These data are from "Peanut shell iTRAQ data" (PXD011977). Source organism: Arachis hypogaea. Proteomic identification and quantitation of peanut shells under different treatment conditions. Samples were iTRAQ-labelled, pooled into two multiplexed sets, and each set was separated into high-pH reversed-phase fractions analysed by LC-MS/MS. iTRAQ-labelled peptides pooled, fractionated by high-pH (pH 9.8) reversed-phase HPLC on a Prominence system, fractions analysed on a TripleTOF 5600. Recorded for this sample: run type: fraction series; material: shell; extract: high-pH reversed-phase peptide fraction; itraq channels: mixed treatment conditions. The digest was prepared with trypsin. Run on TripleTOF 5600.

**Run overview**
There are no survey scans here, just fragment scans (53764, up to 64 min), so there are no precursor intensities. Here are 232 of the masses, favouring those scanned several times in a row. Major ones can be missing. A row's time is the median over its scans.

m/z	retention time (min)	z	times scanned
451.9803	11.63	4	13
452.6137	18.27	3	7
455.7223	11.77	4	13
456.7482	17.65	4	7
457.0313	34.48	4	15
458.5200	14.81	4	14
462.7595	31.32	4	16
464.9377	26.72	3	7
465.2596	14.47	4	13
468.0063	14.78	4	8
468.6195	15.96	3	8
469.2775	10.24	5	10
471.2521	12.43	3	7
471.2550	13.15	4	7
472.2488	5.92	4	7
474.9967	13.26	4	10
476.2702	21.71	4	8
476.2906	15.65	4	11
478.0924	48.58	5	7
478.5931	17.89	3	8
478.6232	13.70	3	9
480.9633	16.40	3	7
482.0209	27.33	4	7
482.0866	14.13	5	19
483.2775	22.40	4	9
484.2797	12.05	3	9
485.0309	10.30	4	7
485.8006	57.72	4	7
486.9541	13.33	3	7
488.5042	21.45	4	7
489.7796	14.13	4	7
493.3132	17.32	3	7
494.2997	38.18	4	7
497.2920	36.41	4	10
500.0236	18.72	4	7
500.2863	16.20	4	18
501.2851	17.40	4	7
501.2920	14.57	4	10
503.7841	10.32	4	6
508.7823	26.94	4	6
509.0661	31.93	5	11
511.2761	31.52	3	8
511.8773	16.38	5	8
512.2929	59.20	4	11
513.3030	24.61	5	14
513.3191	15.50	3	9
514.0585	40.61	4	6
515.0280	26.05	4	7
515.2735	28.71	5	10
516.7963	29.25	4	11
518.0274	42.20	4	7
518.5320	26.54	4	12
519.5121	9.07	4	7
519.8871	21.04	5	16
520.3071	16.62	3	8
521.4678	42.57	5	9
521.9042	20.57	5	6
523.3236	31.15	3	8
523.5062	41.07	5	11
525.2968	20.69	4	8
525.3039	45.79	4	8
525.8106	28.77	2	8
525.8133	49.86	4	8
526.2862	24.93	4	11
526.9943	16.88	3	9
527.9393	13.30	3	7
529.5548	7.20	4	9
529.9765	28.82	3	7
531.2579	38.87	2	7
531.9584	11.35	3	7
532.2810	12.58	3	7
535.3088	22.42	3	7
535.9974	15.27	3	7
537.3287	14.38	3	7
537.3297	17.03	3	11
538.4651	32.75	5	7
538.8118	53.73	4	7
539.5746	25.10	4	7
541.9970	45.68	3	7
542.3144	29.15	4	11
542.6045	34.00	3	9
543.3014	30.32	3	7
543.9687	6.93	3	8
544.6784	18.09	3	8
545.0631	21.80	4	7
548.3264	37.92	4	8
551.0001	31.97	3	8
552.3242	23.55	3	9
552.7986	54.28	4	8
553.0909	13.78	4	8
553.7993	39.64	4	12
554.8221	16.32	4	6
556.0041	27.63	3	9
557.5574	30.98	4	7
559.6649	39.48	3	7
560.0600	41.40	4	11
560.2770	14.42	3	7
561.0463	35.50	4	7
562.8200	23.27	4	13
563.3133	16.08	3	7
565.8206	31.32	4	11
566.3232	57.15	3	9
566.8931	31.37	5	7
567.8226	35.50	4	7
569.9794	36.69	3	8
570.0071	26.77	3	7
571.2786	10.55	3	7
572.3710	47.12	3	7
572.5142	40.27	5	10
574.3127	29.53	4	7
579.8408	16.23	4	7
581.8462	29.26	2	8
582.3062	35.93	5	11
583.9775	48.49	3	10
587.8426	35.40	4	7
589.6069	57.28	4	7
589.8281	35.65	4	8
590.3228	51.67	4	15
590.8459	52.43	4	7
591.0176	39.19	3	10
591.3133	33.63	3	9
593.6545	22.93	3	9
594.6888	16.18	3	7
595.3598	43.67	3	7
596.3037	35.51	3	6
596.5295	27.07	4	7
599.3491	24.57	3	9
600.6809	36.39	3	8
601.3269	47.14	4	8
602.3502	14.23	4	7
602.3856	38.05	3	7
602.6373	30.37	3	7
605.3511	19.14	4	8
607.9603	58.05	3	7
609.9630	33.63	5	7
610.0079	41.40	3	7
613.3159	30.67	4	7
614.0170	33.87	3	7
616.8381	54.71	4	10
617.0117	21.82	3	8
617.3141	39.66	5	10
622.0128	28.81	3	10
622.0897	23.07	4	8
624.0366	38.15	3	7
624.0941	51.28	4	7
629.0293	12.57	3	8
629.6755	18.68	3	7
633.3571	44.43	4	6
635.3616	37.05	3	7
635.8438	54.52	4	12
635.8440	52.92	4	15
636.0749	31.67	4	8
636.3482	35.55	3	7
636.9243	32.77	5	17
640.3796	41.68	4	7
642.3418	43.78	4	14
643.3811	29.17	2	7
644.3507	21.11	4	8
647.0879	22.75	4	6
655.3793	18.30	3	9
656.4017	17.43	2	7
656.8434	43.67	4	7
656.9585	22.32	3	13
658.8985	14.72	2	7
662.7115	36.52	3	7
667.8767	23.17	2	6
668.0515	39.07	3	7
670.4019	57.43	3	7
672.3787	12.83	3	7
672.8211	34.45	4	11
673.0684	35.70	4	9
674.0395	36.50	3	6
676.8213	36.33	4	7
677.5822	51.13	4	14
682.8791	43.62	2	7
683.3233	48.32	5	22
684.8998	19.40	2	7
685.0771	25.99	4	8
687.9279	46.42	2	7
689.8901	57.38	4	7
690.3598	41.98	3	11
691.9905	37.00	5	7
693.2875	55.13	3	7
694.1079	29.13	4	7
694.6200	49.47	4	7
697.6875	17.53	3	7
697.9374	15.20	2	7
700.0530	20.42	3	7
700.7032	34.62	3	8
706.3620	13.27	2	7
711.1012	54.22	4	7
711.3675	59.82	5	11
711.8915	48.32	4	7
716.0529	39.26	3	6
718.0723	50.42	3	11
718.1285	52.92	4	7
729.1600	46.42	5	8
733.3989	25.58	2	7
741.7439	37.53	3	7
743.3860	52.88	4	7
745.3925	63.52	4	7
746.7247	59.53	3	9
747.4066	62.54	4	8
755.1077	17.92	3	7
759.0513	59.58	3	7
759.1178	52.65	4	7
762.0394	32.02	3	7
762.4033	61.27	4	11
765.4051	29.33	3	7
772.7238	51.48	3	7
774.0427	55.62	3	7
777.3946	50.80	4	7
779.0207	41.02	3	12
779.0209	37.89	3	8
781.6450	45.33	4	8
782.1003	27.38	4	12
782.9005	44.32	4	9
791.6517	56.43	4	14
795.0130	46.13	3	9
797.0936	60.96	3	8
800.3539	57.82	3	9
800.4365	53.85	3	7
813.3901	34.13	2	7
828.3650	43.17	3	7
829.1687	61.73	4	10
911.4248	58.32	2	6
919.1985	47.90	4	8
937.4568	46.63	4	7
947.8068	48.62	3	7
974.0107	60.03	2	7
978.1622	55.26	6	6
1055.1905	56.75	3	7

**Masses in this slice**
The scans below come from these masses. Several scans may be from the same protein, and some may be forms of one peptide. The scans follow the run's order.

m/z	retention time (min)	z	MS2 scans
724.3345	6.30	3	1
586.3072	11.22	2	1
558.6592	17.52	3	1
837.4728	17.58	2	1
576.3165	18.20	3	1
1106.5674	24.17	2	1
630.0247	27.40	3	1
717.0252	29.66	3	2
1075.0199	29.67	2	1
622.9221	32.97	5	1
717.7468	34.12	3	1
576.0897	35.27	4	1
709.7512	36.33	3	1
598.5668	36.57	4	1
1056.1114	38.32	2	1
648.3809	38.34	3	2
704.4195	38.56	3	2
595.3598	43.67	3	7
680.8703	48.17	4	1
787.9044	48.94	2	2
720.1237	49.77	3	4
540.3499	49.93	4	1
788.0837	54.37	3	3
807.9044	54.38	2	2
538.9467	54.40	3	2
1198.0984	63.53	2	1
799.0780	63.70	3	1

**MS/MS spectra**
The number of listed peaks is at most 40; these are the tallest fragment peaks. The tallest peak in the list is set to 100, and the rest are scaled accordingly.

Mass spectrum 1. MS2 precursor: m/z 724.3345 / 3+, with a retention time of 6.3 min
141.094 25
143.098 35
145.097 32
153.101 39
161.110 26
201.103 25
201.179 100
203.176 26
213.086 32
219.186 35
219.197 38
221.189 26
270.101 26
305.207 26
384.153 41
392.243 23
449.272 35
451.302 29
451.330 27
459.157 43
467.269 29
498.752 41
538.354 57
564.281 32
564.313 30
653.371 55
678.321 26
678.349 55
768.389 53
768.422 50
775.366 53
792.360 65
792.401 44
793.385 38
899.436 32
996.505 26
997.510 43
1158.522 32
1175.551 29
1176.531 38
What it could be:
* [iTRAQ8plex]-SGNNN[Deamidated]PDGNPMDDSK[iTRAQ8plex] - long shot
* [iTRAQ8plex]-SGNNNPDGN[Deamidated]PMDDSK[iTRAQ8plex] - long shot
* [iTRAQ8plex]-SGNN[Deamidated]NPDGNPMDDSK[iTRAQ8plex] - long shot
* [iTRAQ8plex]-SGNNNPDGNPMDDSK[iTRAQ8plex] as its M+1 isotope - long shot
From: HECT-type E3 ubiquitin transferase (Ahy_A03g016420, A0A445E3E8)
Assigned peaks under the best match:
141.094 25 ?
143.098 35 ?
145.097 32 ?
153.101 39 ?
161.110 26 ?
201.103 25 ?
201.179 100 ?
203.176 26 ?
213.086 32 ?
219.186 35 ?
219.197 38 ?
221.189 26 ?
270.101 26 ?
305.207 26 ?
384.153 41 int(PDGN)
392.243 23 b1
449.272 35 b2
451.302 29 ?
451.330 27 ?
459.157 43 int(PMDD)
467.269 29 ?
498.752 41 y6++
538.354 57 y2
564.281 32 ?
564.313 30 ?
653.371 55 y3
678.321 26 ?
678.349 55 ?
768.389 53 y4
768.422 50 ?
775.366 53 b5-NH3
792.360 65 ?
792.401 44 ?
793.385 38 ?
899.436 32 y5
996.505 26 y6
997.510 43 ?
1158.522 32 ?
1175.551 29 ?
1176.531 38 ?

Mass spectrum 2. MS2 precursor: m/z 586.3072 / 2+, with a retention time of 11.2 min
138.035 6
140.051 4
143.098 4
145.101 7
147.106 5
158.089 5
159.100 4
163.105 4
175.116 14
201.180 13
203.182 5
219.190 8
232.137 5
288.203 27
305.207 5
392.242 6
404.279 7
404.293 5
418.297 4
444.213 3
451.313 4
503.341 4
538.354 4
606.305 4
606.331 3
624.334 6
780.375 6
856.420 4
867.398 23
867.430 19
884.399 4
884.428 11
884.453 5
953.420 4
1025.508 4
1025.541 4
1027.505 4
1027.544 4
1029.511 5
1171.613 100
What it could be:
* [iTRAQ8plex]-SMTMEIR - near certain
From: Succinate dehydrogenase [ubiquinone] flavoprotein subunit, mitochondrial (Ahy_Scaffold1g106774, A0A444WS55)
Assigned peaks:
138.035 6 ?
140.051 4 ?
143.098 4 ?
145.101 7 ?
147.106 5 ?
158.089 5 y1-NH3
159.100 4 ?
163.105 4 ?
175.116 14 y1
201.180 13 ?
203.182 5 ?
219.190 8 ?
232.137 5 ?
288.203 27 y2
305.207 5 ?
392.242 6 b1
404.279 7 ?
404.293 5 ?
418.297 4 ?
444.213 3 ?
451.313 4 ?
503.341 4 ?
538.354 4 ?
606.305 4 ?
606.331 3 b3-H2O
624.334 6 b3
780.375 6 y6
856.420 4 a5
867.398 23 ?
867.430 19 ?
884.399 4 ?
884.428 11 b5
884.453 5 ?
953.420 4 ?
1025.508 4 ?
1025.541 4 ?
1027.505 4 ?
1027.544 4 ?
1029.511 5 ?
1171.613 100 p

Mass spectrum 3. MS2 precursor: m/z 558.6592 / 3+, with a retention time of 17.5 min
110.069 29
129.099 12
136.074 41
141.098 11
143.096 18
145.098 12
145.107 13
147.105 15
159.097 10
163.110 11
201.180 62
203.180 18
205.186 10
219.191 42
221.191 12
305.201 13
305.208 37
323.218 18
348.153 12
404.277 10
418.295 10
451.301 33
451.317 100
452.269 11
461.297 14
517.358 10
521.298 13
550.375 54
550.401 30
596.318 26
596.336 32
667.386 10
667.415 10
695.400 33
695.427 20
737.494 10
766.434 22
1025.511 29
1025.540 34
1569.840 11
What it could be:
* [iTRAQ8plex]-FSGVASDGVVK[iTRAQ8plex] - near certain
From: Heme-binding-like protein (Ahy_A02g006935, A0A445EBP2)
Assigned peaks:
110.069 29 ?
129.099 12 ?
136.074 41 ?
141.098 11 ?
143.096 18 ?
145.098 12 ?
145.107 13 ?
147.105 15 ?
159.097 10 ?
163.110 11 ?
201.180 62 ?
203.180 18 ?
205.186 10 ?
219.191 42 ?
221.191 12 ?
305.201 13 ?
305.208 37 ?
323.218 18 ?
348.153 12 ?
404.277 10 ?
418.295 10 ?
451.301 33 ?
451.317 100 y1
452.269 11 ?
461.297 14 ?
517.358 10 ?
521.298 13 b2-H2O
550.375 54 ?
550.401 30 ?
596.318 26 ?
596.336 32 b3
667.386 10 ?
667.415 10 ?
695.400 33 b4
695.427 20 ?
737.494 10 ?
766.434 22 b5
1025.511 29 b8
1025.540 34 ?
1569.840 11 ?

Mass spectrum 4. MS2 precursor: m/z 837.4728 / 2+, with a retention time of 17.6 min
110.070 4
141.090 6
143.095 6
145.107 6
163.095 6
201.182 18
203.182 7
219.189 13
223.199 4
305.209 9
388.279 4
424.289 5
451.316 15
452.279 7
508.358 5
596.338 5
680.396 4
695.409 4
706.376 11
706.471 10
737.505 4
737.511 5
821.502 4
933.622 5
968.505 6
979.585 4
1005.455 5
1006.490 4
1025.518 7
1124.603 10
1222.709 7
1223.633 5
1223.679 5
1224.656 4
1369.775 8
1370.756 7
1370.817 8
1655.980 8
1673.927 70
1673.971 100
Same neutral mass as scan 3, at another charge and at about the same time. Recurring here: that scan's b3, b4, b8 and y1.
What it could be:
* [iTRAQ8plex]-FSGVASDGVVK[iTRAQ8plex] - near certain
From: Heme-binding-like protein (Ahy_A02g006935, A0A445EBP2)
Assigned peaks:
110.070 4 ?
141.090 6 ?
143.095 6 ?
145.107 6 ?
163.095 6 ?
201.182 18 ?
203.182 7 ?
219.189 13 ?
223.199 4 ?
305.209 9 ?
388.279 4 ?
424.289 5 a1
451.316 15 y1
452.279 7 b1
508.358 5 ?
596.338 5 b3
680.396 4 ?
695.409 4 b4
706.376 11 ?
706.471 10 y4
737.505 4 ?
737.511 5 ?
821.502 4 y5
933.622 5 ?
968.505 6 b7
979.585 4 y7
1005.455 5 ?
1006.490 4 ?
1025.518 7 b8
1124.603 10 b9
1222.709 7 y10
1223.633 5 ?
1223.679 5 b10
1224.656 4 ?
1369.775 8 ?
1370.756 7 ?
1370.817 8 ?
1655.980 8 ?
1673.927 70 ?
1673.971 100 p

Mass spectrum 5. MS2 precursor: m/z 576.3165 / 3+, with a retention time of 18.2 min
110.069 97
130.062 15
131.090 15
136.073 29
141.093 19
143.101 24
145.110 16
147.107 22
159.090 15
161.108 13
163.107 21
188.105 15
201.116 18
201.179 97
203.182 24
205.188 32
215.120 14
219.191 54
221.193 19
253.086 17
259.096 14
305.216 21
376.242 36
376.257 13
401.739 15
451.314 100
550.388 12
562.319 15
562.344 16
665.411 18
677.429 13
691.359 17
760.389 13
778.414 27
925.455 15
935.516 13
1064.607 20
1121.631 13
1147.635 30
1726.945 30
What it could be:
* [iTRAQ8plex]-AWESFHDVK[iTRAQ8plex] - near certain
From: Succinate dehydrogenase [ubiquinone] flavoprotein subunit, mitochondrial (Ahy_Scaffold1g106774, A0A444WS55)
Assigned peaks:
110.069 97 immonium H
130.062 15 ?
131.090 15 ?
136.073 29 ?
141.093 19 ?
143.101 24 ?
145.110 16 ?
147.107 22 ?
159.090 15 immonium W
161.108 13 ?
163.107 21 ?
188.105 15 ?
201.116 18 ?
201.179 97 ?
203.182 24 ?
205.188 32 ?
215.120 14 ?
219.191 54 ?
221.193 19 ?
253.086 17 ?
259.096 14 ?
305.216 21 ?
376.242 36 ?
376.257 13 b1
401.739 15 y4++
451.314 100 y1
550.388 12 y2
562.319 15 b2
562.344 16 ?
665.411 18 y3
677.429 13 ?
691.359 17 b3
760.389 13 b4-H2O
778.414 27 b4
925.455 15 b5
935.516 13 ?
1064.607 20 ?
1121.631 13 ?
1147.635 30 ?
1726.945 30 ?

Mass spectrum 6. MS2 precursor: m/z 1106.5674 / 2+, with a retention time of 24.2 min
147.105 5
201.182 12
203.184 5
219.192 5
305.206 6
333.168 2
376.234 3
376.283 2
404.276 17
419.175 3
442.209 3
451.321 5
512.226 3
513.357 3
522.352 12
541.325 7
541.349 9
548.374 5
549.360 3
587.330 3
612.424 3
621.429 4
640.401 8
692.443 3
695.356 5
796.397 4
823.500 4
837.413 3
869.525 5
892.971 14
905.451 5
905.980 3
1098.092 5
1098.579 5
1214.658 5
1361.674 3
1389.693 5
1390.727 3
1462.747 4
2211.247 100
What it could be:
* [iTRAQ8plex]-VHVTQEDFEMAVAK[iTRAQ8plex] - near certain
From: AAA+ ATPase domain-containing protein (Ahy_A04g021650, A0A445DL53)
Assigned peaks:
147.105 5 ?
201.182 12 ?
203.184 5 ?
219.192 5 ?
305.206 6 ?
333.168 2 ?
376.234 3 ?
376.283 2 a1
404.276 17 b1
419.175 3 ?
442.209 3 ?
451.321 5 y1
512.226 3 ?
513.357 3 a2
522.352 12 y2
541.325 7 ?
541.349 9 b2
548.374 5 ?
549.360 3 ?
587.330 3 ?
612.424 3 a3
621.429 4 y3
640.401 8 b3
692.443 3 ?
695.356 5 b9++
796.397 4 b11++
823.500 4 y5
837.413 3 b12-NH3++
869.525 5 b5
892.971 14 ?
905.451 5 ?
905.980 3 ?
1098.092 5 p-NH3++
1098.579 5 ?
1214.658 5 y8
1361.674 3 ?
1389.693 5 b9
1390.727 3 ?
1462.747 4 ?
2211.247 100 ?

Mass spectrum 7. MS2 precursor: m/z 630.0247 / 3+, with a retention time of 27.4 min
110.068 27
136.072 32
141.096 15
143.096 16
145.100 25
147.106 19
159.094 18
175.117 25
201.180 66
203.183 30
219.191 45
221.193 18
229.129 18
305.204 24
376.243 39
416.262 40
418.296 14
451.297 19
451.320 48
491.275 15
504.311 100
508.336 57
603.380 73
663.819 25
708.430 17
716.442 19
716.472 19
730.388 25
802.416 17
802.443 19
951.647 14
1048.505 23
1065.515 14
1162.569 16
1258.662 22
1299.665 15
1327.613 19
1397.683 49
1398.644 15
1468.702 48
What it could be:
* [iTRAQ8plex]-AQVITESFAEGK[iTRAQ8plex] - near certain
From: HECT-type E3 ubiquitin transferase (Ahy_A03g016420, A0A445E3E8)
Assigned peaks:
110.068 27 ?
136.072 32 ?
141.096 15 ?
143.096 16 ?
145.100 25 ?
147.106 19 ?
159.094 18 ?
175.117 25 ?
201.180 66 ?
203.183 30 ?
219.191 45 ?
221.193 18 ?
229.129 18 ?
305.204 24 ?
376.243 39 b1
416.262 40 ?
418.296 14 ?
451.297 19 ?
451.320 48 y1
491.275 15 ?
504.311 100 b2
508.336 57 y2
603.380 73 b3
663.819 25 ?
708.430 17 y4
716.442 19 ?
716.472 19 b4
730.388 25 ?
802.416 17 ?
802.443 19 ?
951.647 14 ?
1048.505 23 ?
1065.515 14 ?
1162.569 16 ?
1258.662 22 ?
1299.665 15 ?
1327.613 19 ?
1397.683 49 ?
1398.644 15 ?
1468.702 48 ?
Likely co-fragmented peptide: [iTRAQ8plex]-ADRDESSPYAAMLAAQDVAAR (4+), giving y4 416.262, b2 491.275, y7 730.388, b7 1065.515, b8 1162.569

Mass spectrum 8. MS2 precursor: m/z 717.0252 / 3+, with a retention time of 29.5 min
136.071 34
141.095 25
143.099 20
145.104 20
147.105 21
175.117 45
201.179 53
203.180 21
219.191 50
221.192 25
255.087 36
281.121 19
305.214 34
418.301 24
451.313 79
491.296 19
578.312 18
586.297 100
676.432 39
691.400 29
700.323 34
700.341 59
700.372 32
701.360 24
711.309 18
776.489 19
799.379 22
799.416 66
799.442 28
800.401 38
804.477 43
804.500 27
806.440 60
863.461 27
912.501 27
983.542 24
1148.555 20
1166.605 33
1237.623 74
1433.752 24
What it could be:
* [iTRAQ8plex]-WSIDGSTDAIVNPANER - near certain
From: Macro domain-containing protein (Ahy_B06g085344, A0A444YU81)
Assigned peaks:
136.071 34 ?
141.095 25 ?
143.099 20 ?
145.104 20 ?
147.105 21 ?
175.117 45 y1
201.179 53 ?
203.180 21 ?
219.191 50 ?
221.192 25 ?
255.087 36 ?
281.121 19 ?
305.214 34 whole tag
418.301 24 ?
451.313 79 ?
491.296 19 b1
578.312 18 ?
586.297 100 y5
676.432 39 ?
691.400 29 b3
700.323 34 ?
700.341 59 y6
700.372 32 ?
701.360 24 ?
711.309 18 ?
776.489 19 ?
799.379 22 ?
799.416 66 y7
799.442 28 ?
800.401 38 ?
804.477 43 ?
804.500 27 ?
806.440 60 b4
863.461 27 b5
912.501 27 y8
983.542 24 y9
1148.555 20 b8-H2O
1166.605 33 ?
1237.623 74 b9
1433.752 24 ?

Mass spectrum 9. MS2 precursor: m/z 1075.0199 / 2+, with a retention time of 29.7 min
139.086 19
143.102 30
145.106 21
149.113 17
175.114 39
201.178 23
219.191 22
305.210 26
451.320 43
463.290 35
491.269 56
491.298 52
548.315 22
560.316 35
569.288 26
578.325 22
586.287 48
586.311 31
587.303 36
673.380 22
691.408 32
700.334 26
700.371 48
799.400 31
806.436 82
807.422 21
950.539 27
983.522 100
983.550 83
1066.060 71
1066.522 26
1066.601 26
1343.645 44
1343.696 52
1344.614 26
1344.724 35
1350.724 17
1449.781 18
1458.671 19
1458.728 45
The same neutral mass as scan 8, in a different charge state and at about the same time. Shared peaks include scan 8's b1, b3, b4, y5, y6, y7 and y9.
What it could be:
* [iTRAQ8plex]-WSIDGSTDAIVNPANER - near certain
From: Macro domain-containing protein (Ahy_B06g085344, A0A444YU81)
Assigned peaks:
139.086 19 ?
143.102 30 ?
145.106 21 ?
149.113 17 ?
175.114 39 ?
201.178 23 ?
219.191 22 ?
305.210 26 whole tag
451.320 43 ?
463.290 35 a1
491.269 56 ?
491.298 52 b1
548.315 22 ?
560.316 35 b2-H2O
569.288 26 ?
578.325 22 b2
586.287 48 y5
586.311 31 ?
587.303 36 ?
673.380 22 ?
691.408 32 b3
700.334 26 y6
700.371 48 ?
799.400 31 y7
806.436 82 b4
807.422 21 ?
950.539 27 ?
983.522 100 y9
983.550 83 ?
1066.060 71 p-H2O++
1066.522 26 p-NH3++
1066.601 26 ?
1343.645 44 y13
1343.696 52 ?
1344.614 26 ?
1344.724 35 ?
1350.724 17 ?
1449.781 18 b11
1458.671 19 y14
1458.728 45 ?

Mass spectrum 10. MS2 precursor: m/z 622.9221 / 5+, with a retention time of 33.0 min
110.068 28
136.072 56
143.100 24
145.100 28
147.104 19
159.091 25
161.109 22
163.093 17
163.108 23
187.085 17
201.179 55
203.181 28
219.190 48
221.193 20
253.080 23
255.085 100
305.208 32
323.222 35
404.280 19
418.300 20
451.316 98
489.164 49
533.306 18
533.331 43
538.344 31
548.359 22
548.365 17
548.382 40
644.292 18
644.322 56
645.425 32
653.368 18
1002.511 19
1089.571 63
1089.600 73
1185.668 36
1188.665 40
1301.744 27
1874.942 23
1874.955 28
What it could be:
* [iTRAQ8plex]-LDYRPVHMNTLDDEVESFPPK[iTRAQ8plex] - very likely
From: Succinate dehydrogenase [ubiquinone] flavoprotein subunit, mitochondrial (Ahy_Scaffold1g106774, A0A444WS55)
Assigned peaks:
110.068 28 immonium H
136.072 56 ?
143.100 24 ?
145.100 28 ?
147.104 19 ?
159.091 25 ?
161.109 22 ?
163.093 17 ?
163.108 23 ?
187.085 17 ?
201.179 55 ?
203.181 28 ?
219.190 48 ?
221.193 20 ?
253.080 23 ?
255.085 100 ?
305.208 32 ?
323.222 35 ?
404.280 19 ?
418.300 20 b1
451.316 98 y1
489.164 49 ?
533.306 18 ?
533.331 43 b2
538.344 31 ?
548.359 22 ?
548.365 17 y2
548.382 40 ?
644.292 18 ?
644.322 56 ?
645.425 32 y3
653.368 18 ?
1002.511 19 b14++
1089.571 63 ?
1089.600 73 ?
1185.668 36 b7
1188.665 40 ?
1301.744 27 ?
1874.942 23 b13
1874.955 28 ?

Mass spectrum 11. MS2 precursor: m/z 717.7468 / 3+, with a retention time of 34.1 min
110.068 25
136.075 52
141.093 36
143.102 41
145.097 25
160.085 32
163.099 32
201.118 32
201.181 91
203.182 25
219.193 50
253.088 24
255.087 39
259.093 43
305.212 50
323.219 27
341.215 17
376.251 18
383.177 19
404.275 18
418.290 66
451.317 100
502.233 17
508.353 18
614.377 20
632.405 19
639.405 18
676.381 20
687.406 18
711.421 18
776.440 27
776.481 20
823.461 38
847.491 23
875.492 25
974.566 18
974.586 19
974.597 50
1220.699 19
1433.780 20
What it could be:
* [iTRAQ8plex]-LQTEVVIAGLGEEGK[iTRAQ8plex] - very likely
From: Flavin-containing monooxygenase (Ahy_B05g079038, A0A444Z8U5)
Assigned peaks:
110.068 25 ?
136.075 52 ?
141.093 36 ?
143.102 41 ?
145.097 25 ?
160.085 32 ?
163.099 32 ?
201.118 32 ?
201.181 91 ?
203.182 25 ?
219.193 50 ?
253.088 24 ?
255.087 39 ?
259.093 43 ?
305.212 50 whole tag
323.219 27 ?
341.215 17 ?
376.251 18 ?
383.177 19 ?
404.275 18 ?
418.290 66 b1
451.317 100 y1
502.233 17 ?
508.353 18 ?
614.377 20 ?
632.405 19 ?
639.405 18 ?
676.381 20 ?
687.406 18 ?
711.421 18 ?
776.440 27 b4
776.481 20 ?
823.461 38 y5
847.491 23 ?
875.492 25 ?
974.566 18 ?
974.586 19 b6
974.597 50 ?
1220.699 19 ?
1433.780 20 ?

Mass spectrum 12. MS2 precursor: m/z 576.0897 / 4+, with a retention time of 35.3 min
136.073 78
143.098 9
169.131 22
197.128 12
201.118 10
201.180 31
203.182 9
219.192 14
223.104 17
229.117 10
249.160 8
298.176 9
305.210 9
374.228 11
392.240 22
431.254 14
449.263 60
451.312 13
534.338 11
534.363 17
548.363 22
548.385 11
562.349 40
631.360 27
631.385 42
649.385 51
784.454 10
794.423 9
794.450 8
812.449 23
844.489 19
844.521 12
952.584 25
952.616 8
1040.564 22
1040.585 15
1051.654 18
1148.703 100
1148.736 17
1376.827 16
What it could be:
* [iTRAQ8plex]-SGISYIDIPVTFRPK[iTRAQ8plex] - near certain
From: Water stress and hypersensitive response domain-containing protein (Ahy_A07g031510, A0A445C427)
Assigned peaks:
136.073 78 immonium Y
143.098 9 ?
169.131 22 int(PV-CO)
197.128 12 int(PV)
201.118 10 ?
201.180 31 ?
203.182 9 ?
219.192 14 ?
223.104 17 ?
229.117 10 int(ID)
249.160 8 ?
298.176 9 int(PVT)
305.210 9 whole tag
374.228 11 ?
392.240 22 b1
431.254 14 b2-H2O
449.263 60 b2
451.312 13 y1
534.338 11 ?
534.363 17 a3
548.363 22 y2
548.385 11 ?
562.349 40 b3
631.360 27 b4-H2O
631.385 42 ?
649.385 51 b4
784.454 10 ?
794.423 9 b5-H2O
794.450 8 ?
812.449 23 b5
844.489 19 ?
844.521 12 ?
952.584 25 y5
952.616 8 ?
1040.564 22 b7
1040.585 15 ?
1051.654 18 y6
1148.703 100 y7
1148.736 17 ?
1376.827 16 y9

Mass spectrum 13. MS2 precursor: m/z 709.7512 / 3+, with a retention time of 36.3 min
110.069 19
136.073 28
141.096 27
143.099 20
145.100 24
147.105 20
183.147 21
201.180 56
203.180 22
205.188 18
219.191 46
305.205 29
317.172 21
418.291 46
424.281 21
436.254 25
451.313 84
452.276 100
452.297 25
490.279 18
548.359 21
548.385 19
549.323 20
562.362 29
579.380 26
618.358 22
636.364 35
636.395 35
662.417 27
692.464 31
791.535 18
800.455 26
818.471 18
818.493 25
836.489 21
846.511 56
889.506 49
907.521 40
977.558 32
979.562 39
What it could be:
* [iTRAQ8plex]-FPLSSAASSALVIQK[iTRAQ8plex] - near certain
From: a variant or close relative of Macro domain-containing protein (Ahy_B06g085344, A0A444YU81)
Assigned peaks:
110.069 19 ?
136.073 28 ?
141.096 27 ?
143.099 20 ?
145.100 24 ?
147.105 20 ?
183.147 21 ?
201.180 56 ?
203.180 22 ?
205.188 18 ?
219.191 46 ?
305.205 29 ?
317.172 21 ?
418.291 46 ?
424.281 21 a1
436.254 25 ?
451.313 84 y1
452.276 100 b1
452.297 25 ?
490.279 18 ?
548.359 21 ?
548.385 19 ?
549.323 20 ?
562.362 29 ?
579.380 26 y2
618.358 22 ?
636.364 35 ?
636.395 35 ?
662.417 27 b3
692.464 31 y3
791.535 18 y4
800.455 26 ?
818.471 18 b5-H2O
818.493 25 ?
836.489 21 b5
846.511 56 ?
889.506 49 b6-H2O
907.521 40 b6
977.558 32 ?
979.562 39 ?

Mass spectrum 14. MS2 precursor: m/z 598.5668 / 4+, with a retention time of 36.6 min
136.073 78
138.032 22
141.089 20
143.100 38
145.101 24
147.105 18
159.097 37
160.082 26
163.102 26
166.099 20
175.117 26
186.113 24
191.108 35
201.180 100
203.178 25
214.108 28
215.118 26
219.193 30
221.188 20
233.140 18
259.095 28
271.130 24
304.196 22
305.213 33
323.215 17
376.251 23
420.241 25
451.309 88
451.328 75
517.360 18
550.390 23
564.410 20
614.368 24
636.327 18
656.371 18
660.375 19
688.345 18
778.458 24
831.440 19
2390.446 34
What it could be: unidentified

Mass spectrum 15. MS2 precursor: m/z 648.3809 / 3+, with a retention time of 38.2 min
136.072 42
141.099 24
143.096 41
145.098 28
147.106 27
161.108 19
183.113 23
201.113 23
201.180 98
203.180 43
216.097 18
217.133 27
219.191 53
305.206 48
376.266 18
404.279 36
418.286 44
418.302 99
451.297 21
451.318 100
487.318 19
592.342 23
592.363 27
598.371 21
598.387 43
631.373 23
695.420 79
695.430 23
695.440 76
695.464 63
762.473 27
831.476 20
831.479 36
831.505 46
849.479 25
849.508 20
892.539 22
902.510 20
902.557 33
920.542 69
What it could be:
* [iTRAQ8plex]-LSSGLSALSQPFK[iTRAQ8plex] - near certain
From: HECT-type E3 ubiquitin transferase (Ahy_A03g016420, A0A445E3E8)
Assigned peaks:
136.072 42 ?
141.099 24 ?
143.096 41 ?
145.098 28 ?
147.106 27 ?
161.108 19 ?
183.113 23 ?
201.113 23 ?
201.180 98 ?
203.180 43 ?
216.097 18 ?
217.133 27 ?
219.191 53 ?
305.206 48 ?
376.266 18 ?
404.279 36 ?
418.286 44 ?
418.302 99 b1
451.297 21 ?
451.318 100 y1
487.318 19 b2-H2O
592.342 23 ?
592.363 27 b3
598.371 21 ?
598.387 43 y2
631.373 23 b4-H2O
695.420 79 ?
695.430 23 ?
695.440 76 y3
695.464 63 ?
762.473 27 b5
831.476 20 ?
831.479 36 b6-H2O
831.505 46 ?
849.479 25 ?
849.508 20 b6
892.539 22 y5-H2O
902.510 20 b7-H2O
902.557 33 ?
920.542 69 b7

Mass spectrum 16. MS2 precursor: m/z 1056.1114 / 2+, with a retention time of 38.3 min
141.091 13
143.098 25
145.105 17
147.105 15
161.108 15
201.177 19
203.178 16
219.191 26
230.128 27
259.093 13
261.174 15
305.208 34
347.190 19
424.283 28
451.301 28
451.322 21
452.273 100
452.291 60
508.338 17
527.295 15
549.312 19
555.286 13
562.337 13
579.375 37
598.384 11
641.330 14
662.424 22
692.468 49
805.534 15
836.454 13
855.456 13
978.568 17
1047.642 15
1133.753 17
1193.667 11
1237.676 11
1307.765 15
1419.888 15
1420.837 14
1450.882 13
What it could be:
* [iTRAQ8plex]-FPLSSAASGALIIQK[iTRAQ8plex] - near certain
From: Macro domain-containing protein (Ahy_B06g085344, A0A444YU81)
Assigned peaks:
141.091 13 ?
143.098 25 ?
145.105 17 ?
147.105 15 ?
161.108 15 ?
201.177 19 ?
203.178 16 ?
219.191 26 ?
230.128 27 ?
259.093 13 ?
261.174 15 ?
305.208 34 ?
347.190 19 ?
424.283 28 a1
451.301 28 ?
451.322 21 y1
452.273 100 b1
452.291 60 ?
508.338 17 ?
527.295 15 ?
549.312 19 ?
555.286 13 ?
562.337 13 ?
579.375 37 y2
598.384 11 ?
641.330 14 ?
662.424 22 b3
692.468 49 y3
805.534 15 y4
836.454 13 ?
855.456 13 ?
978.568 17 b7
1047.642 15 p-NH3++
1133.753 17 ?
1193.667 11 b10
1237.676 11 ?
1307.765 15 ?
1419.888 15 ?
1420.837 14 ?
1450.882 13 ?

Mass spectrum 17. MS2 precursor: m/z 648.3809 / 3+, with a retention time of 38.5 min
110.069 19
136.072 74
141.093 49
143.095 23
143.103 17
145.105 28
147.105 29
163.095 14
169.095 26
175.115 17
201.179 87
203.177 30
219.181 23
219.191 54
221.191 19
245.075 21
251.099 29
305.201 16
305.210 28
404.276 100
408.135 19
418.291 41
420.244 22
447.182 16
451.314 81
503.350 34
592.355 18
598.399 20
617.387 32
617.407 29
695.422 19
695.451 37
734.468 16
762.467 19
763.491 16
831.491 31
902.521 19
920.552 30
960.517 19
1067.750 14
Same precursor as scan 15 and at about the same time. Recurring here: scan 15's b1, b3, b5, b7, y1 and y3.
What it could be:
* [iTRAQ8plex]-LSSGLSALSQPFK[iTRAQ8plex] - near certain
From: HECT-type E3 ubiquitin transferase (Ahy_A03g016420, A0A445E3E8)
Assigned peaks:
110.069 19 ?
136.072 74 ?
141.093 49 ?
143.095 23 ?
143.103 17 ?
145.105 28 ?
147.105 29 ?
163.095 14 ?
169.095 26 ?
175.115 17 ?
201.179 87 ?
203.177 30 ?
219.181 23 ?
219.191 54 ?
221.191 19 ?
245.075 21 ?
251.099 29 ?
305.201 16 ?
305.210 28 whole tag
404.276 100 ?
408.135 19 ?
418.291 41 b1
420.244 22 ?
447.182 16 ?
451.314 81 y1
503.350 34 ?
592.355 18 b3
598.399 20 ?
617.387 32 ?
617.407 29 ?
695.422 19 ?
695.451 37 y3
734.468 16 a5
762.467 19 b5
763.491 16 ?
831.491 31 b6-H2O
902.521 19 b7-H2O
920.552 30 b7
960.517 19 ?
1067.750 14 ?

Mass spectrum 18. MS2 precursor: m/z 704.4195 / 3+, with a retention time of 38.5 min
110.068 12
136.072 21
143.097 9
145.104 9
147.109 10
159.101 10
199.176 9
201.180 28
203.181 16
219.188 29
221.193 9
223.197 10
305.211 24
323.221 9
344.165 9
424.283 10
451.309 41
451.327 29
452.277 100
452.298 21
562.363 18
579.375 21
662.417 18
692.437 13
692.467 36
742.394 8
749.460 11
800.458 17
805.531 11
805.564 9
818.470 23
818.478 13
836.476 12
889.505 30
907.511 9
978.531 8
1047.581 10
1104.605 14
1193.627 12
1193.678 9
The same neutral mass as scan 16, in a different charge state and at about the same time. Recurring here: that scan's b1, b3, y1, y2, y3 and y4.
What it could be:
* [iTRAQ8plex]-FPLSSAASGALIIQK[iTRAQ8plex] - near certain
From: Macro domain-containing protein (Ahy_B06g085344, A0A444YU81)
Assigned peaks:
110.068 12 ?
136.072 21 ?
143.097 9 ?
145.104 9 ?
147.109 10 ?
159.101 10 ?
199.176 9 ?
201.180 28 ?
203.181 16 ?
219.188 29 ?
221.193 9 ?
223.197 10 ?
305.211 24 whole tag
323.221 9 ?
344.165 9 ?
424.283 10 a1
451.309 41 y5-NH3++
451.327 29 y1
452.277 100 b1
452.298 21 ?
562.363 18 ?
579.375 21 y2
662.417 18 b3
692.437 13 ?
692.467 36 y3
742.394 8 ?
749.460 11 b4
800.458 17 ?
805.531 11 y4
805.564 9 ?
818.470 23 b5-H2O
818.478 13 ?
836.476 12 b5
889.505 30 b6-H2O
907.511 9 b6
978.531 8 ?
1047.581 10 b8-H2O
1104.605 14 b9-H2O
1193.627 12 b10
1193.678 9 ?

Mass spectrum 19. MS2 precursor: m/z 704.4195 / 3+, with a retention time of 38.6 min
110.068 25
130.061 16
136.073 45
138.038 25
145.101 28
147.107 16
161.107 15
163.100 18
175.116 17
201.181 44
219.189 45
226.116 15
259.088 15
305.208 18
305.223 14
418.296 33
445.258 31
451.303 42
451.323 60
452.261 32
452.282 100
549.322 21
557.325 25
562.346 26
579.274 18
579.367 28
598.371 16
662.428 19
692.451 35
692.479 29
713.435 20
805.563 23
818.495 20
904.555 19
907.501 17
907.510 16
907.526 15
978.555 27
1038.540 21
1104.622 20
Same precursor as scan 18 and at about the same time. Shared peaks include that scan's b1, b3, b6, y1, y2 and y3.
What it could be:
* [iTRAQ8plex]-FPLSSAASGALIIQK[iTRAQ8plex] - near certain
From: Macro domain-containing protein (Ahy_B06g085344, A0A444YU81)
Assigned peaks:
110.068 25 ?
130.061 16 ?
136.073 45 ?
138.038 25 ?
145.101 28 ?
147.107 16 ?
161.107 15 ?
163.100 18 ?
175.116 17 ?
201.181 44 ?
219.189 45 ?
226.116 15 ?
259.088 15 ?
305.208 18 ?
305.223 14 ?
418.296 33 ?
445.258 31 ?
451.303 42 y5-NH3++
451.323 60 y1
452.261 32 ?
452.282 100 b1
549.322 21 ?
557.325 25 ?
562.346 26 y2-NH3
579.274 18 ?
579.367 28 y2
598.371 16 ?
662.428 19 b3
692.451 35 y3
692.479 29 ?
713.435 20 ?
805.563 23 ?
818.495 20 ?
904.555 19 ?
907.501 17 ?
907.510 16 ?
907.526 15 b6
978.555 27 b7
1038.540 21 ?
1104.622 20 ?

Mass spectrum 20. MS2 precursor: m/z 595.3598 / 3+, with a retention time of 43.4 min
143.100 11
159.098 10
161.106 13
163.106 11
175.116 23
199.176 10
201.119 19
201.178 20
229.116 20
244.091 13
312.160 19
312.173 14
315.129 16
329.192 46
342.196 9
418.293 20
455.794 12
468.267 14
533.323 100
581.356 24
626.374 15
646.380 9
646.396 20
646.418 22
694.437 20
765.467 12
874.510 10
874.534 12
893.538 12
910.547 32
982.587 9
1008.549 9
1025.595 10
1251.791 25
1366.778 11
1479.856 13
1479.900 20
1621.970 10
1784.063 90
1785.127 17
What it could be:
* [iTRAQ8plex]-IDILDQALLRPGR - near certain
From: AAA+ ATPase domain-containing protein (Ahy_A04g021650, A0A445DL53)
Assigned peaks:
143.100 11 ?
159.098 10 ?
161.106 13 ?
163.106 11 ?
175.116 23 y1
199.176 10 ?
201.119 19 ?
201.178 20 ?
229.116 20 int(DI)
244.091 13 int(DQ)
312.160 19 y3-NH3
312.173 14 ?
315.129 16 int(DQA)
329.192 46 y3
342.196 9 ?
418.293 20 b1
455.794 12 ?
468.267 14 y4-NH3
533.323 100 b2
581.356 24 y5-NH3
626.374 15 y11++
646.380 9 ?
646.396 20 ?
646.418 22 b3
694.437 20 y6-NH3
765.467 12 y7-NH3
874.510 10 b5
874.534 12 ?
893.538 12 y8-NH3
910.547 32 y8
982.587 9 ?
1008.549 9 y9-NH3
1025.595 10 y9
1251.791 25 ?
1366.778 11 y12
1479.856 13 ?
1479.900 20 ?
1621.970 10 ?
1784.063 90 p
1785.127 17 ?

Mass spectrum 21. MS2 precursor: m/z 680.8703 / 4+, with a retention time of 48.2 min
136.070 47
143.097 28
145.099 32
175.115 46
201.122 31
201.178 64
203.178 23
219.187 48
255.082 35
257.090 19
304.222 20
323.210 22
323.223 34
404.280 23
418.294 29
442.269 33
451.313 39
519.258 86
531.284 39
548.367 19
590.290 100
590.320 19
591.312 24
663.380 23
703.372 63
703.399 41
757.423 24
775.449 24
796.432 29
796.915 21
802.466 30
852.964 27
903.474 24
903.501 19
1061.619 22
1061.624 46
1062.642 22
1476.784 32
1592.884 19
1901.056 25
What it could be:
* [iTRAQ8plex]-GLNWQILDAGEVRVDADIK[iTRAQ8plex] - likely
From: Translocation and assembly module TamB C-terminal domain-containing protein (Ahy_A09g044844, A0A445BKZ4), if the peptide is right
Assigned peaks:
136.070 47 ?
143.097 28 ?
145.099 32 ?
175.115 46 ?
201.122 31 ?
201.178 64 ?
203.178 23 ?
219.187 48 ?
255.082 35 ?
257.090 19 ?
304.222 20 ?
323.210 22 ?
323.223 34 ?
404.280 23 ?
418.294 29 ?
442.269 33 ?
451.313 39 y1
519.258 86 ?
531.284 39 y12+++
548.367 19 ?
590.290 100 ?
590.320 19 ?
591.312 24 ?
663.380 23 ?
703.372 63 ?
703.399 41 y10++
757.423 24 b4-H2O
775.449 24 b4
796.432 29 y12++
796.915 21 ?
802.466 30 ?
852.964 27 y13++
903.474 24 ?
903.501 19 b5
1061.619 22 ?
1061.624 46 ?
1062.642 22 ?
1476.784 32 ?
1592.884 19 ?
1901.056 25 ?

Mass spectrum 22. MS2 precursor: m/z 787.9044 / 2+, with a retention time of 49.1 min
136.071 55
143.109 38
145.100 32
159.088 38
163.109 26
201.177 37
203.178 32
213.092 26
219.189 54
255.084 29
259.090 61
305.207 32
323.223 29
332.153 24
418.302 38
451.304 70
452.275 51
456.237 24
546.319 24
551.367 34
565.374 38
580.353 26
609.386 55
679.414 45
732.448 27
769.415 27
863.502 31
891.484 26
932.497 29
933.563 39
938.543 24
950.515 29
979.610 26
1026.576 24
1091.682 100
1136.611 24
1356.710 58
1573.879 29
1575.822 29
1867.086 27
What it could be:
* [iTRAQ8plex]-FIGGPSSWYGIS - near certain
From: Protein ECERIFERUM 7 (Ahy_A05g024757, A0A445D6K6)
Assigned peaks:
136.071 55 ?
143.109 38 ?
145.100 32 ?
159.088 38 ?
163.109 26 ?
201.177 37 ?
203.178 32 ?
213.092 26 ?
219.189 54 ?
255.084 29 ?
259.090 61 ?
305.207 32 ?
323.223 29 ?
332.153 24 ?
418.302 38 ?
451.304 70 ?
452.275 51 b1
456.237 24 ?
546.319 24 ?
551.367 34 ?
565.374 38 b2
580.353 26 ?
609.386 55 ?
679.414 45 b4
732.448 27 ?
769.415 27 ?
863.502 31 b6
891.484 26 ?
932.497 29 b7-H2O
933.563 39 ?
938.543 24 ?
950.515 29 b7
979.610 26 ?
1026.576 24 ?
1091.682 100 ?
1136.611 24 b8
1356.710 58 b10
1573.879 29 ?
1575.822 29 ?
1867.086 27 ?

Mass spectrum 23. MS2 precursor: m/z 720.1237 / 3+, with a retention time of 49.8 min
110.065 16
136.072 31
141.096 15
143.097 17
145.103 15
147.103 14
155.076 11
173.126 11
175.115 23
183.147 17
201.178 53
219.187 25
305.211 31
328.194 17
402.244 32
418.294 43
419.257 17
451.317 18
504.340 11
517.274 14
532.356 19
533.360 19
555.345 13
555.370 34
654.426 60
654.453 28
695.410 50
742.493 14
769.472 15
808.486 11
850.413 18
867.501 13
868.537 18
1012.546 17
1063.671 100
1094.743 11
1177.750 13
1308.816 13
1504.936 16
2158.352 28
What it could be:
* [iTRAQ8plex]-LK[iTRAQ8plex]VDLIVDVPILGR - very likely
From: Water stress and hypersensitive response domain-containing protein (Ahy_A07g031510, A0A445C427)
Assigned peaks:
110.065 16 ?
136.072 31 ?
141.096 15 ?
143.097 17 ?
145.103 15 ?
147.103 14 ?
155.076 11 ?
173.126 11 ?
175.115 23 ?
183.147 17 ?
201.178 53 ?
219.187 25 ?
305.211 31 whole tag
328.194 17 y3-NH3
402.244 32 ?
418.294 43 b1
419.257 17 ?
451.317 18 ?
504.340 11 ?
517.274 14 ?
532.356 19 ?
533.360 19 ?
555.345 13 ?
555.370 34 y5
654.426 60 y6
654.453 28 ?
695.410 50 ?
742.493 14 ?
769.472 15 y7
808.486 11 ?
850.413 18 ?
867.501 13 ?
868.537 18 y8
1012.546 17 ?
1063.671 100 ?
1094.743 11 ?
1177.750 13 ?
1308.816 13 ?
1504.936 16 b8
2158.352 28 ?

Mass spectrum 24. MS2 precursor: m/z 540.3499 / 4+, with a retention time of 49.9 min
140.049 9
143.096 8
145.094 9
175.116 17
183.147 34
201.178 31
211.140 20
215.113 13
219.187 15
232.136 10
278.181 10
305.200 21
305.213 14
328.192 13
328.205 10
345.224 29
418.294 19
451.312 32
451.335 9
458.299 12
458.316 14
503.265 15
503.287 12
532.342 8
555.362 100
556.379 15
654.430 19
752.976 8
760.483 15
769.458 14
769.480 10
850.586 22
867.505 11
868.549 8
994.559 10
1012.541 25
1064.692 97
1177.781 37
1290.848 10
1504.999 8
The same neutral mass as scan 23, in a different charge state and at about the same time. Recurring here: scan 23's b1, y5, y6 and y7.
What it could be:
* [iTRAQ8plex]-LK[iTRAQ8plex]VDLIVDVPILGR - near certain
From: Water stress and hypersensitive response domain-containing protein (Ahy_A07g031510, A0A445C427)
Assigned peaks:
140.049 9 ?
143.096 8 ?
145.094 9 ?
175.116 17 y1
183.147 34 ?
201.178 31 ?
211.140 20 ?
215.113 13 y2-NH3
219.187 15 ?
232.136 10 y2
278.181 10 y5++
305.200 21 ?
305.213 14 whole tag
328.192 13 y3-NH3
328.205 10 ?
345.224 29 y3
418.294 19 b1
451.312 32 ?
451.335 9 ?
458.299 12 ?
458.316 14 y4
503.265 15 ?
503.287 12 ?
532.342 8 ?
555.362 100 y5
556.379 15 ?
654.430 19 y6
752.976 8 b8++
760.483 15 int(K[iTRAQ8plex]VDL)
769.458 14 y7
769.480 10 ?
850.586 22 b2
867.505 11 ?
868.549 8 ?
994.559 10 ?
1012.541 25 ?
1064.692 97 b4
1177.781 37 b5
1290.848 10 b6
1504.999 8 ?

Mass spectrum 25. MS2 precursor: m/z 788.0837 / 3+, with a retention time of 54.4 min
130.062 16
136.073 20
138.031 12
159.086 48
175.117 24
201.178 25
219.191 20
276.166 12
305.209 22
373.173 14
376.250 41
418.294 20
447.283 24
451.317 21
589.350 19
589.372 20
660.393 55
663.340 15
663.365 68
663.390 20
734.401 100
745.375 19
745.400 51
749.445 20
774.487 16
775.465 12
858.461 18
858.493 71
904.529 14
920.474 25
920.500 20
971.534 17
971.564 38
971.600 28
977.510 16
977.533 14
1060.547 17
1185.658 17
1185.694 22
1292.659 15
What it could be:
* [iTRAQ8plex]-AATDAWGTVDVLINNAGITR - near certain
From: 3-oxoacyl-[acyl-carrier-protein] reductase (Ahy_A10g050549, A0A445B9N4)
Assigned peaks:
130.062 16 ?
136.073 20 ?
138.031 12 ?
159.086 48 ?
175.117 24 y1
201.178 25 ?
219.191 20 ?
276.166 12 y2
305.209 22 ?
373.173 14 int(GTVD)
376.250 41 b1
418.294 20 ?
447.283 24 b2
451.317 21 ?
589.350 19 ?
589.372 20 ?
660.393 55 ?
663.340 15 ?
663.365 68 b4
663.390 20 ?
734.401 100 b5
745.375 19 ?
745.400 51 y7
749.445 20 ?
774.487 16 ?
775.465 12 ?
858.461 18 ?
858.493 71 y8
904.529 14 ?
920.474 25 b6
920.500 20 ?
971.534 17 ?
971.564 38 y9
971.600 28 ?
977.510 16 b7
977.533 14 ?
1060.547 17 b8-H2O
1185.658 17 y11
1185.694 22 ?
1292.659 15 b10

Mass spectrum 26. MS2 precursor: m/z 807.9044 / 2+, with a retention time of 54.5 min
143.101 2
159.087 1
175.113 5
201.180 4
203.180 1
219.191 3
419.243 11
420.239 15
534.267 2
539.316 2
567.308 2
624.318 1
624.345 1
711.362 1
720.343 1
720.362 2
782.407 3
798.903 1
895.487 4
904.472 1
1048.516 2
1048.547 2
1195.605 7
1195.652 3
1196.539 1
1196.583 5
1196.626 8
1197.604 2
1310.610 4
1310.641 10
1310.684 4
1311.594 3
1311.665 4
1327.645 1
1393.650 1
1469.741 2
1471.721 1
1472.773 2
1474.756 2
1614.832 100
What it could be:
* [iTRAQ8plex]-DFGSALWDMIR - near certain
From: Water stress and hypersensitive response domain-containing protein (Ahy_A07g031510, A0A445C427)
Assigned peaks:
143.101 2 ?
159.087 1 ?
175.113 5 ?
201.180 4 ?
203.180 1 ?
219.191 3 ?
419.243 11 y3
420.239 15 b1
534.267 2 y4
539.316 2 a2
567.308 2 b2
624.318 1 b3
624.345 1 ?
711.362 1 b4
720.343 1 y5
720.362 2 ?
782.407 3 b5
798.903 1 p-H2O++
895.487 4 b6
904.472 1 y7
1048.516 2 y9
1048.547 2 ?
1195.605 7 y10
1195.652 3 ?
1196.539 1 ?
1196.583 5 b8
1196.626 8 ?
1197.604 2 ?
1310.610 4 ?
1310.641 10 ?
1310.684 4 ?
1311.594 3 ?
1311.665 4 ?
1327.645 1 b9
1393.650 1 ?
1469.741 2 ?
1471.721 1 ?
1472.773 2 ?
1474.756 2 ?
1614.832 100 p

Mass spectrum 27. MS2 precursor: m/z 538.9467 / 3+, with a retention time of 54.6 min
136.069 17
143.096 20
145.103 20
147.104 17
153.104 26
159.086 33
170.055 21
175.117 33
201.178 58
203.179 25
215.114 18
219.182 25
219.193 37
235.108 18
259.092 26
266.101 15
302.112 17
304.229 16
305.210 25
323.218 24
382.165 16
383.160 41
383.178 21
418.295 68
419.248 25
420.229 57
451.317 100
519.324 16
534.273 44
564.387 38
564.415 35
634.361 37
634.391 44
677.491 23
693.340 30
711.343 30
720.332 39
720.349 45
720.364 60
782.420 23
Same neutral mass as scan 26, at another charge and at about the same time. The peaks in common include that scan's y3, y4 and y5.
What it could be:
* [iTRAQ8plex]-DFGSALWDMIR - very likely
From: Water stress and hypersensitive response domain-containing protein (Ahy_A07g031510, A0A445C427)
Assigned peaks:
136.069 17 ?
143.096 20 ?
145.103 20 ?
147.104 17 ?
153.104 26 ?
159.086 33 ?
170.055 21 ?
175.117 33 y1
201.178 58 ?
203.179 25 ?
215.114 18 ?
219.182 25 ?
219.193 37 ?
235.108 18 ?
259.092 26 ?
266.101 15 ?
302.112 17 ?
304.229 16 ?
305.210 25 whole tag
323.218 24 ?
382.165 16 ?
383.160 41 ?
383.178 21 ?
418.295 68 ?
419.248 25 y3
420.229 57 ?
451.317 100 ?
519.324 16 ?
534.273 44 y4
564.387 38 ?
564.415 35 ?
634.361 37 ?
634.391 44 ?
677.491 23 ?
693.340 30 b4-H2O
711.343 30 ?
720.332 39 ?
720.349 45 y5
720.364 60 ?
782.420 23 ?

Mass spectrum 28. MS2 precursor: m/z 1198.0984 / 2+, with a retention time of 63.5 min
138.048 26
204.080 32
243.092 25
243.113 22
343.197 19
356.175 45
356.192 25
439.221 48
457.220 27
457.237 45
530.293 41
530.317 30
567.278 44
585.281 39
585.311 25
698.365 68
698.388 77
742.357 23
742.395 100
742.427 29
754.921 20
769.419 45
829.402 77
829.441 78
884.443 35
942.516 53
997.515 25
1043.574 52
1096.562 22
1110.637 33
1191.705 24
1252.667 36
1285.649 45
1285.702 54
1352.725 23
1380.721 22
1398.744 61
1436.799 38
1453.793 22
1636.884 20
What it could be:
* [Acetyl]-AELTQIADLLNQTLSPDANAVR - near certain
From: Importin N-terminal domain-containing protein (Ahy_B03g065670, A0A445A258)
Assigned peaks:
138.048 26 ?
204.080 32 ?
243.092 25 ?
243.113 22 ?
343.197 19 ?
356.175 45 b3
356.192 25 ?
439.221 48 b4-H2O
457.220 27 ?
457.237 45 b4
530.293 41 ?
530.317 30 y5
567.278 44 b5-H2O
585.281 39 b5
585.311 25 ?
698.365 68 b6
698.388 77 ?
742.357 23 ?
742.395 100 y7
742.427 29 ?
754.921 20 ?
769.419 45 b7
829.402 77 y8
829.441 78 ?
884.443 35 b8
942.516 53 y9
997.515 25 b9
1043.574 52 y10
1096.562 22 ?
1110.637 33 ?
1191.705 24 ?
1252.667 36 ?
1285.649 45 y12
1285.702 54 ?
1352.725 23 b12
1380.721 22 y13-H2O
1398.744 61 y13
1436.799 38 ?
1453.793 22 b13
1636.884 20 b15-NH3

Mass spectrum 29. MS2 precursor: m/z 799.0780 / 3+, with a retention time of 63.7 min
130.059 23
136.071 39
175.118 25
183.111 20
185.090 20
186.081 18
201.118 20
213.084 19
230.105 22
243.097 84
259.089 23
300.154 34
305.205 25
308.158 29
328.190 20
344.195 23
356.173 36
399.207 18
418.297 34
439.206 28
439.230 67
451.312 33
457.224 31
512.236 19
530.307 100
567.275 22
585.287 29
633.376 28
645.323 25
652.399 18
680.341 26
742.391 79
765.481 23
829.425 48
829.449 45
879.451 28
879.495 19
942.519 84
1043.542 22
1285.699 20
The same neutral mass as scan 28, in a different charge state and at about the same time. Recurring here: that scan's b5, y5 and y7.
What it could be:
* [Acetyl]-AELTQIADLLNQTLSPDANAVR - very likely
From: Importin N-terminal domain-containing protein (Ahy_B03g065670, A0A445A258)
Assigned peaks:
130.059 23 ?
136.071 39 ?
175.118 25 y1
183.111 20 ?
185.090 20 ?
186.081 18 ?
201.118 20 ?
213.084 19 ?
230.105 22 ?
243.097 84 b2
259.089 23 ?
300.154 34 int(IAD)
305.205 25 ?
308.158 29 ?
328.190 20 a3
344.195 23 ?
356.173 36 ?
399.207 18 ?
418.297 34 ?
439.206 28 ?
439.230 67 ?
451.312 33 ?
457.224 31 b4
512.236 19 ?
530.307 100 y5
567.275 22 b5-H2O
585.287 29 b5
633.376 28 ?
645.323 25 y6
652.399 18 ?
680.341 26 ?
742.391 79 y7
765.481 23 ?
829.425 48 y8
829.449 45 ?
879.451 28 ?
879.495 19 ?
942.519 84 ?
1043.542 22 y10
1285.699 20 ?

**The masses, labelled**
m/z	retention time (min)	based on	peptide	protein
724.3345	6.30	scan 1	[iTRAQ8plex]-SGNNN[Deamidated]PDGNPMDDSK[iTRAQ8plex] (modification uncertain)	HECT-type E3 ubiquitin transferase (A0A445E3E8)
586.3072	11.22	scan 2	[iTRAQ8plex]-SMTMEIR	Succinate dehydrogenase [ubiquinone] flavoprotein subunit, mitochondrial (A0A444WS55)
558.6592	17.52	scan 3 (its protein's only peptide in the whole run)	[iTRAQ8plex]-FSGVASDGVVK[iTRAQ8plex]	Heme-binding-like protein (A0A445EBP2) (rests on one peptide)
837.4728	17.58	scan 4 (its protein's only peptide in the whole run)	[iTRAQ8plex]-FSGVASDGVVK[iTRAQ8plex]	Heme-binding-like protein (A0A445EBP2) (rests on one peptide)
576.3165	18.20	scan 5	[iTRAQ8plex]-AWESFHDVK[iTRAQ8plex]	Succinate dehydrogenase [ubiquinone] flavoprotein subunit, mitochondrial (A0A444WS55)
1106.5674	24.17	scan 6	[iTRAQ8plex]-VHVTQEDFEMAVAK[iTRAQ8plex]	AAA+ ATPase domain-containing protein (A0A445DL53)
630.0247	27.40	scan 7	[iTRAQ8plex]-AQVITESFAEGK[iTRAQ8plex]	HECT-type E3 ubiquitin transferase (A0A445E3E8)
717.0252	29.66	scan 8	[iTRAQ8plex]-WSIDGSTDAIVNPANER	Macro domain-containing protein (A0A444YU81)
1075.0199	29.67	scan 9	[iTRAQ8plex]-WSIDGSTDAIVNPANER	Macro domain-containing protein (A0A444YU81)
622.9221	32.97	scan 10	[iTRAQ8plex]-LDYRPVHMNTLDDEVESFPPK[iTRAQ8plex]	Succinate dehydrogenase [ubiquinone] flavoprotein subunit, mitochondrial (A0A444WS55)
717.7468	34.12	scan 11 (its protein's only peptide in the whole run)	[iTRAQ8plex]-LQTEVVIAGLGEEGK[iTRAQ8plex]	Flavin-containing monooxygenase (A0A444Z8U5) (rests on one peptide)
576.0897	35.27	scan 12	[iTRAQ8plex]-SGISYIDIPVTFRPK[iTRAQ8plex]	Water stress and hypersensitive response domain-containing protein (A0A445C427)
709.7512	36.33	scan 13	[iTRAQ8plex]-FPLSSAASSALVIQK[iTRAQ8plex]	a variant or close relative of Macro domain-containing protein (A0A444YU81)
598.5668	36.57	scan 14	unknown	-
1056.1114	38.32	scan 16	[iTRAQ8plex]-FPLSSAASGALIIQK[iTRAQ8plex]	Macro domain-containing protein (A0A444YU81)
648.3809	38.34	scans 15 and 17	[iTRAQ8plex]-LSSGLSALSQPFK[iTRAQ8plex]	HECT-type E3 ubiquitin transferase (A0A445E3E8)
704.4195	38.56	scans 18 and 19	[iTRAQ8plex]-FPLSSAASGALIIQK[iTRAQ8plex]	Macro domain-containing protein (A0A444YU81)
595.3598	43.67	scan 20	[iTRAQ8plex]-IDILDQALLRPGR	AAA+ ATPase domain-containing protein (A0A445DL53)
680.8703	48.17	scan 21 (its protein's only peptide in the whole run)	[iTRAQ8plex]-GLNWQILDAGEVRVDADIK[iTRAQ8plex] (uncertain)	Translocation and assembly module TamB C-terminal domain-containing protein (A0A445BKZ4), if the peptide is right (rests on one peptide)
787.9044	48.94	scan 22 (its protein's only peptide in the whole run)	[iTRAQ8plex]-FIGGPSSWYGIS	Protein ECERIFERUM 7 (A0A445D6K6) (rests on one peptide)
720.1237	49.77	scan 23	[iTRAQ8plex]-LK[iTRAQ8plex]VDLIVDVPILGR	Water stress and hypersensitive response domain-containing protein (A0A445C427)
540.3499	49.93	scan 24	[iTRAQ8plex]-LK[iTRAQ8plex]VDLIVDVPILGR	Water stress and hypersensitive response domain-containing protein (A0A445C427)
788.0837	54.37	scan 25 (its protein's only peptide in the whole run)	[iTRAQ8plex]-AATDAWGTVDVLINNAGITR	3-oxoacyl-[acyl-carrier-protein] reductase (A0A445B9N4) (rests on one peptide)
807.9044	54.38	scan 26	[iTRAQ8plex]-DFGSALWDMIR	Water stress and hypersensitive response domain-containing protein (A0A445C427)
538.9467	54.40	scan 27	[iTRAQ8plex]-DFGSALWDMIR	Water stress and hypersensitive response domain-containing protein (A0A445C427)
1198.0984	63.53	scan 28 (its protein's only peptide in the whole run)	[Acetyl]-AELTQIADLLNQTLSPDANAVR	Importin N-terminal domain-containing protein (A0A445A258) (rests on one peptide)
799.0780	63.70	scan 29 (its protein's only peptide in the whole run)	[Acetyl]-AELTQIADLLNQTLSPDANAVR	Importin N-terminal domain-containing protein (A0A445A258) (rests on one peptide)

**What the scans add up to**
- Scans 1, 7, 15 and 17: 3 peptides of HECT-type E3 ubiquitin transferase (Ahy_A03g016420, A0A445E3E8). These scans cover residues 793-807, 1019-1031 and 1464-1475 of its 2003 residues.
- Scans 2, 5 and 10: 3 peptides of Succinate dehydrogenase [ubiquinone] flavoprotein subunit, mitochondrial (Ahy_Scaffold1g106774, A0A444WS55). These scans cover residues 332-338, 532-540 and 610-630 of its 634 residues.
- Scans 6 and 20: 2 peptides of AAA+ ATPase domain-containing protein (Ahy_A04g021650, A0A445DL53). These scans cover residues 304-316 and 382-395 of its 412 residues.
- Scans 8, 9, 13, 16, 18 and 19: 3 peptides of Macro domain-containing protein (Ahy_B06g085344, A0A444YU81) or of its close relatives.
- Scans 12, 23, 24, 26 and 27: 3 peptides of Water stress and hypersensitive response domain-containing protein (Ahy_A07g031510, A0A445C427). These scans cover residues 152-165 and 245-270 of its 324 residues.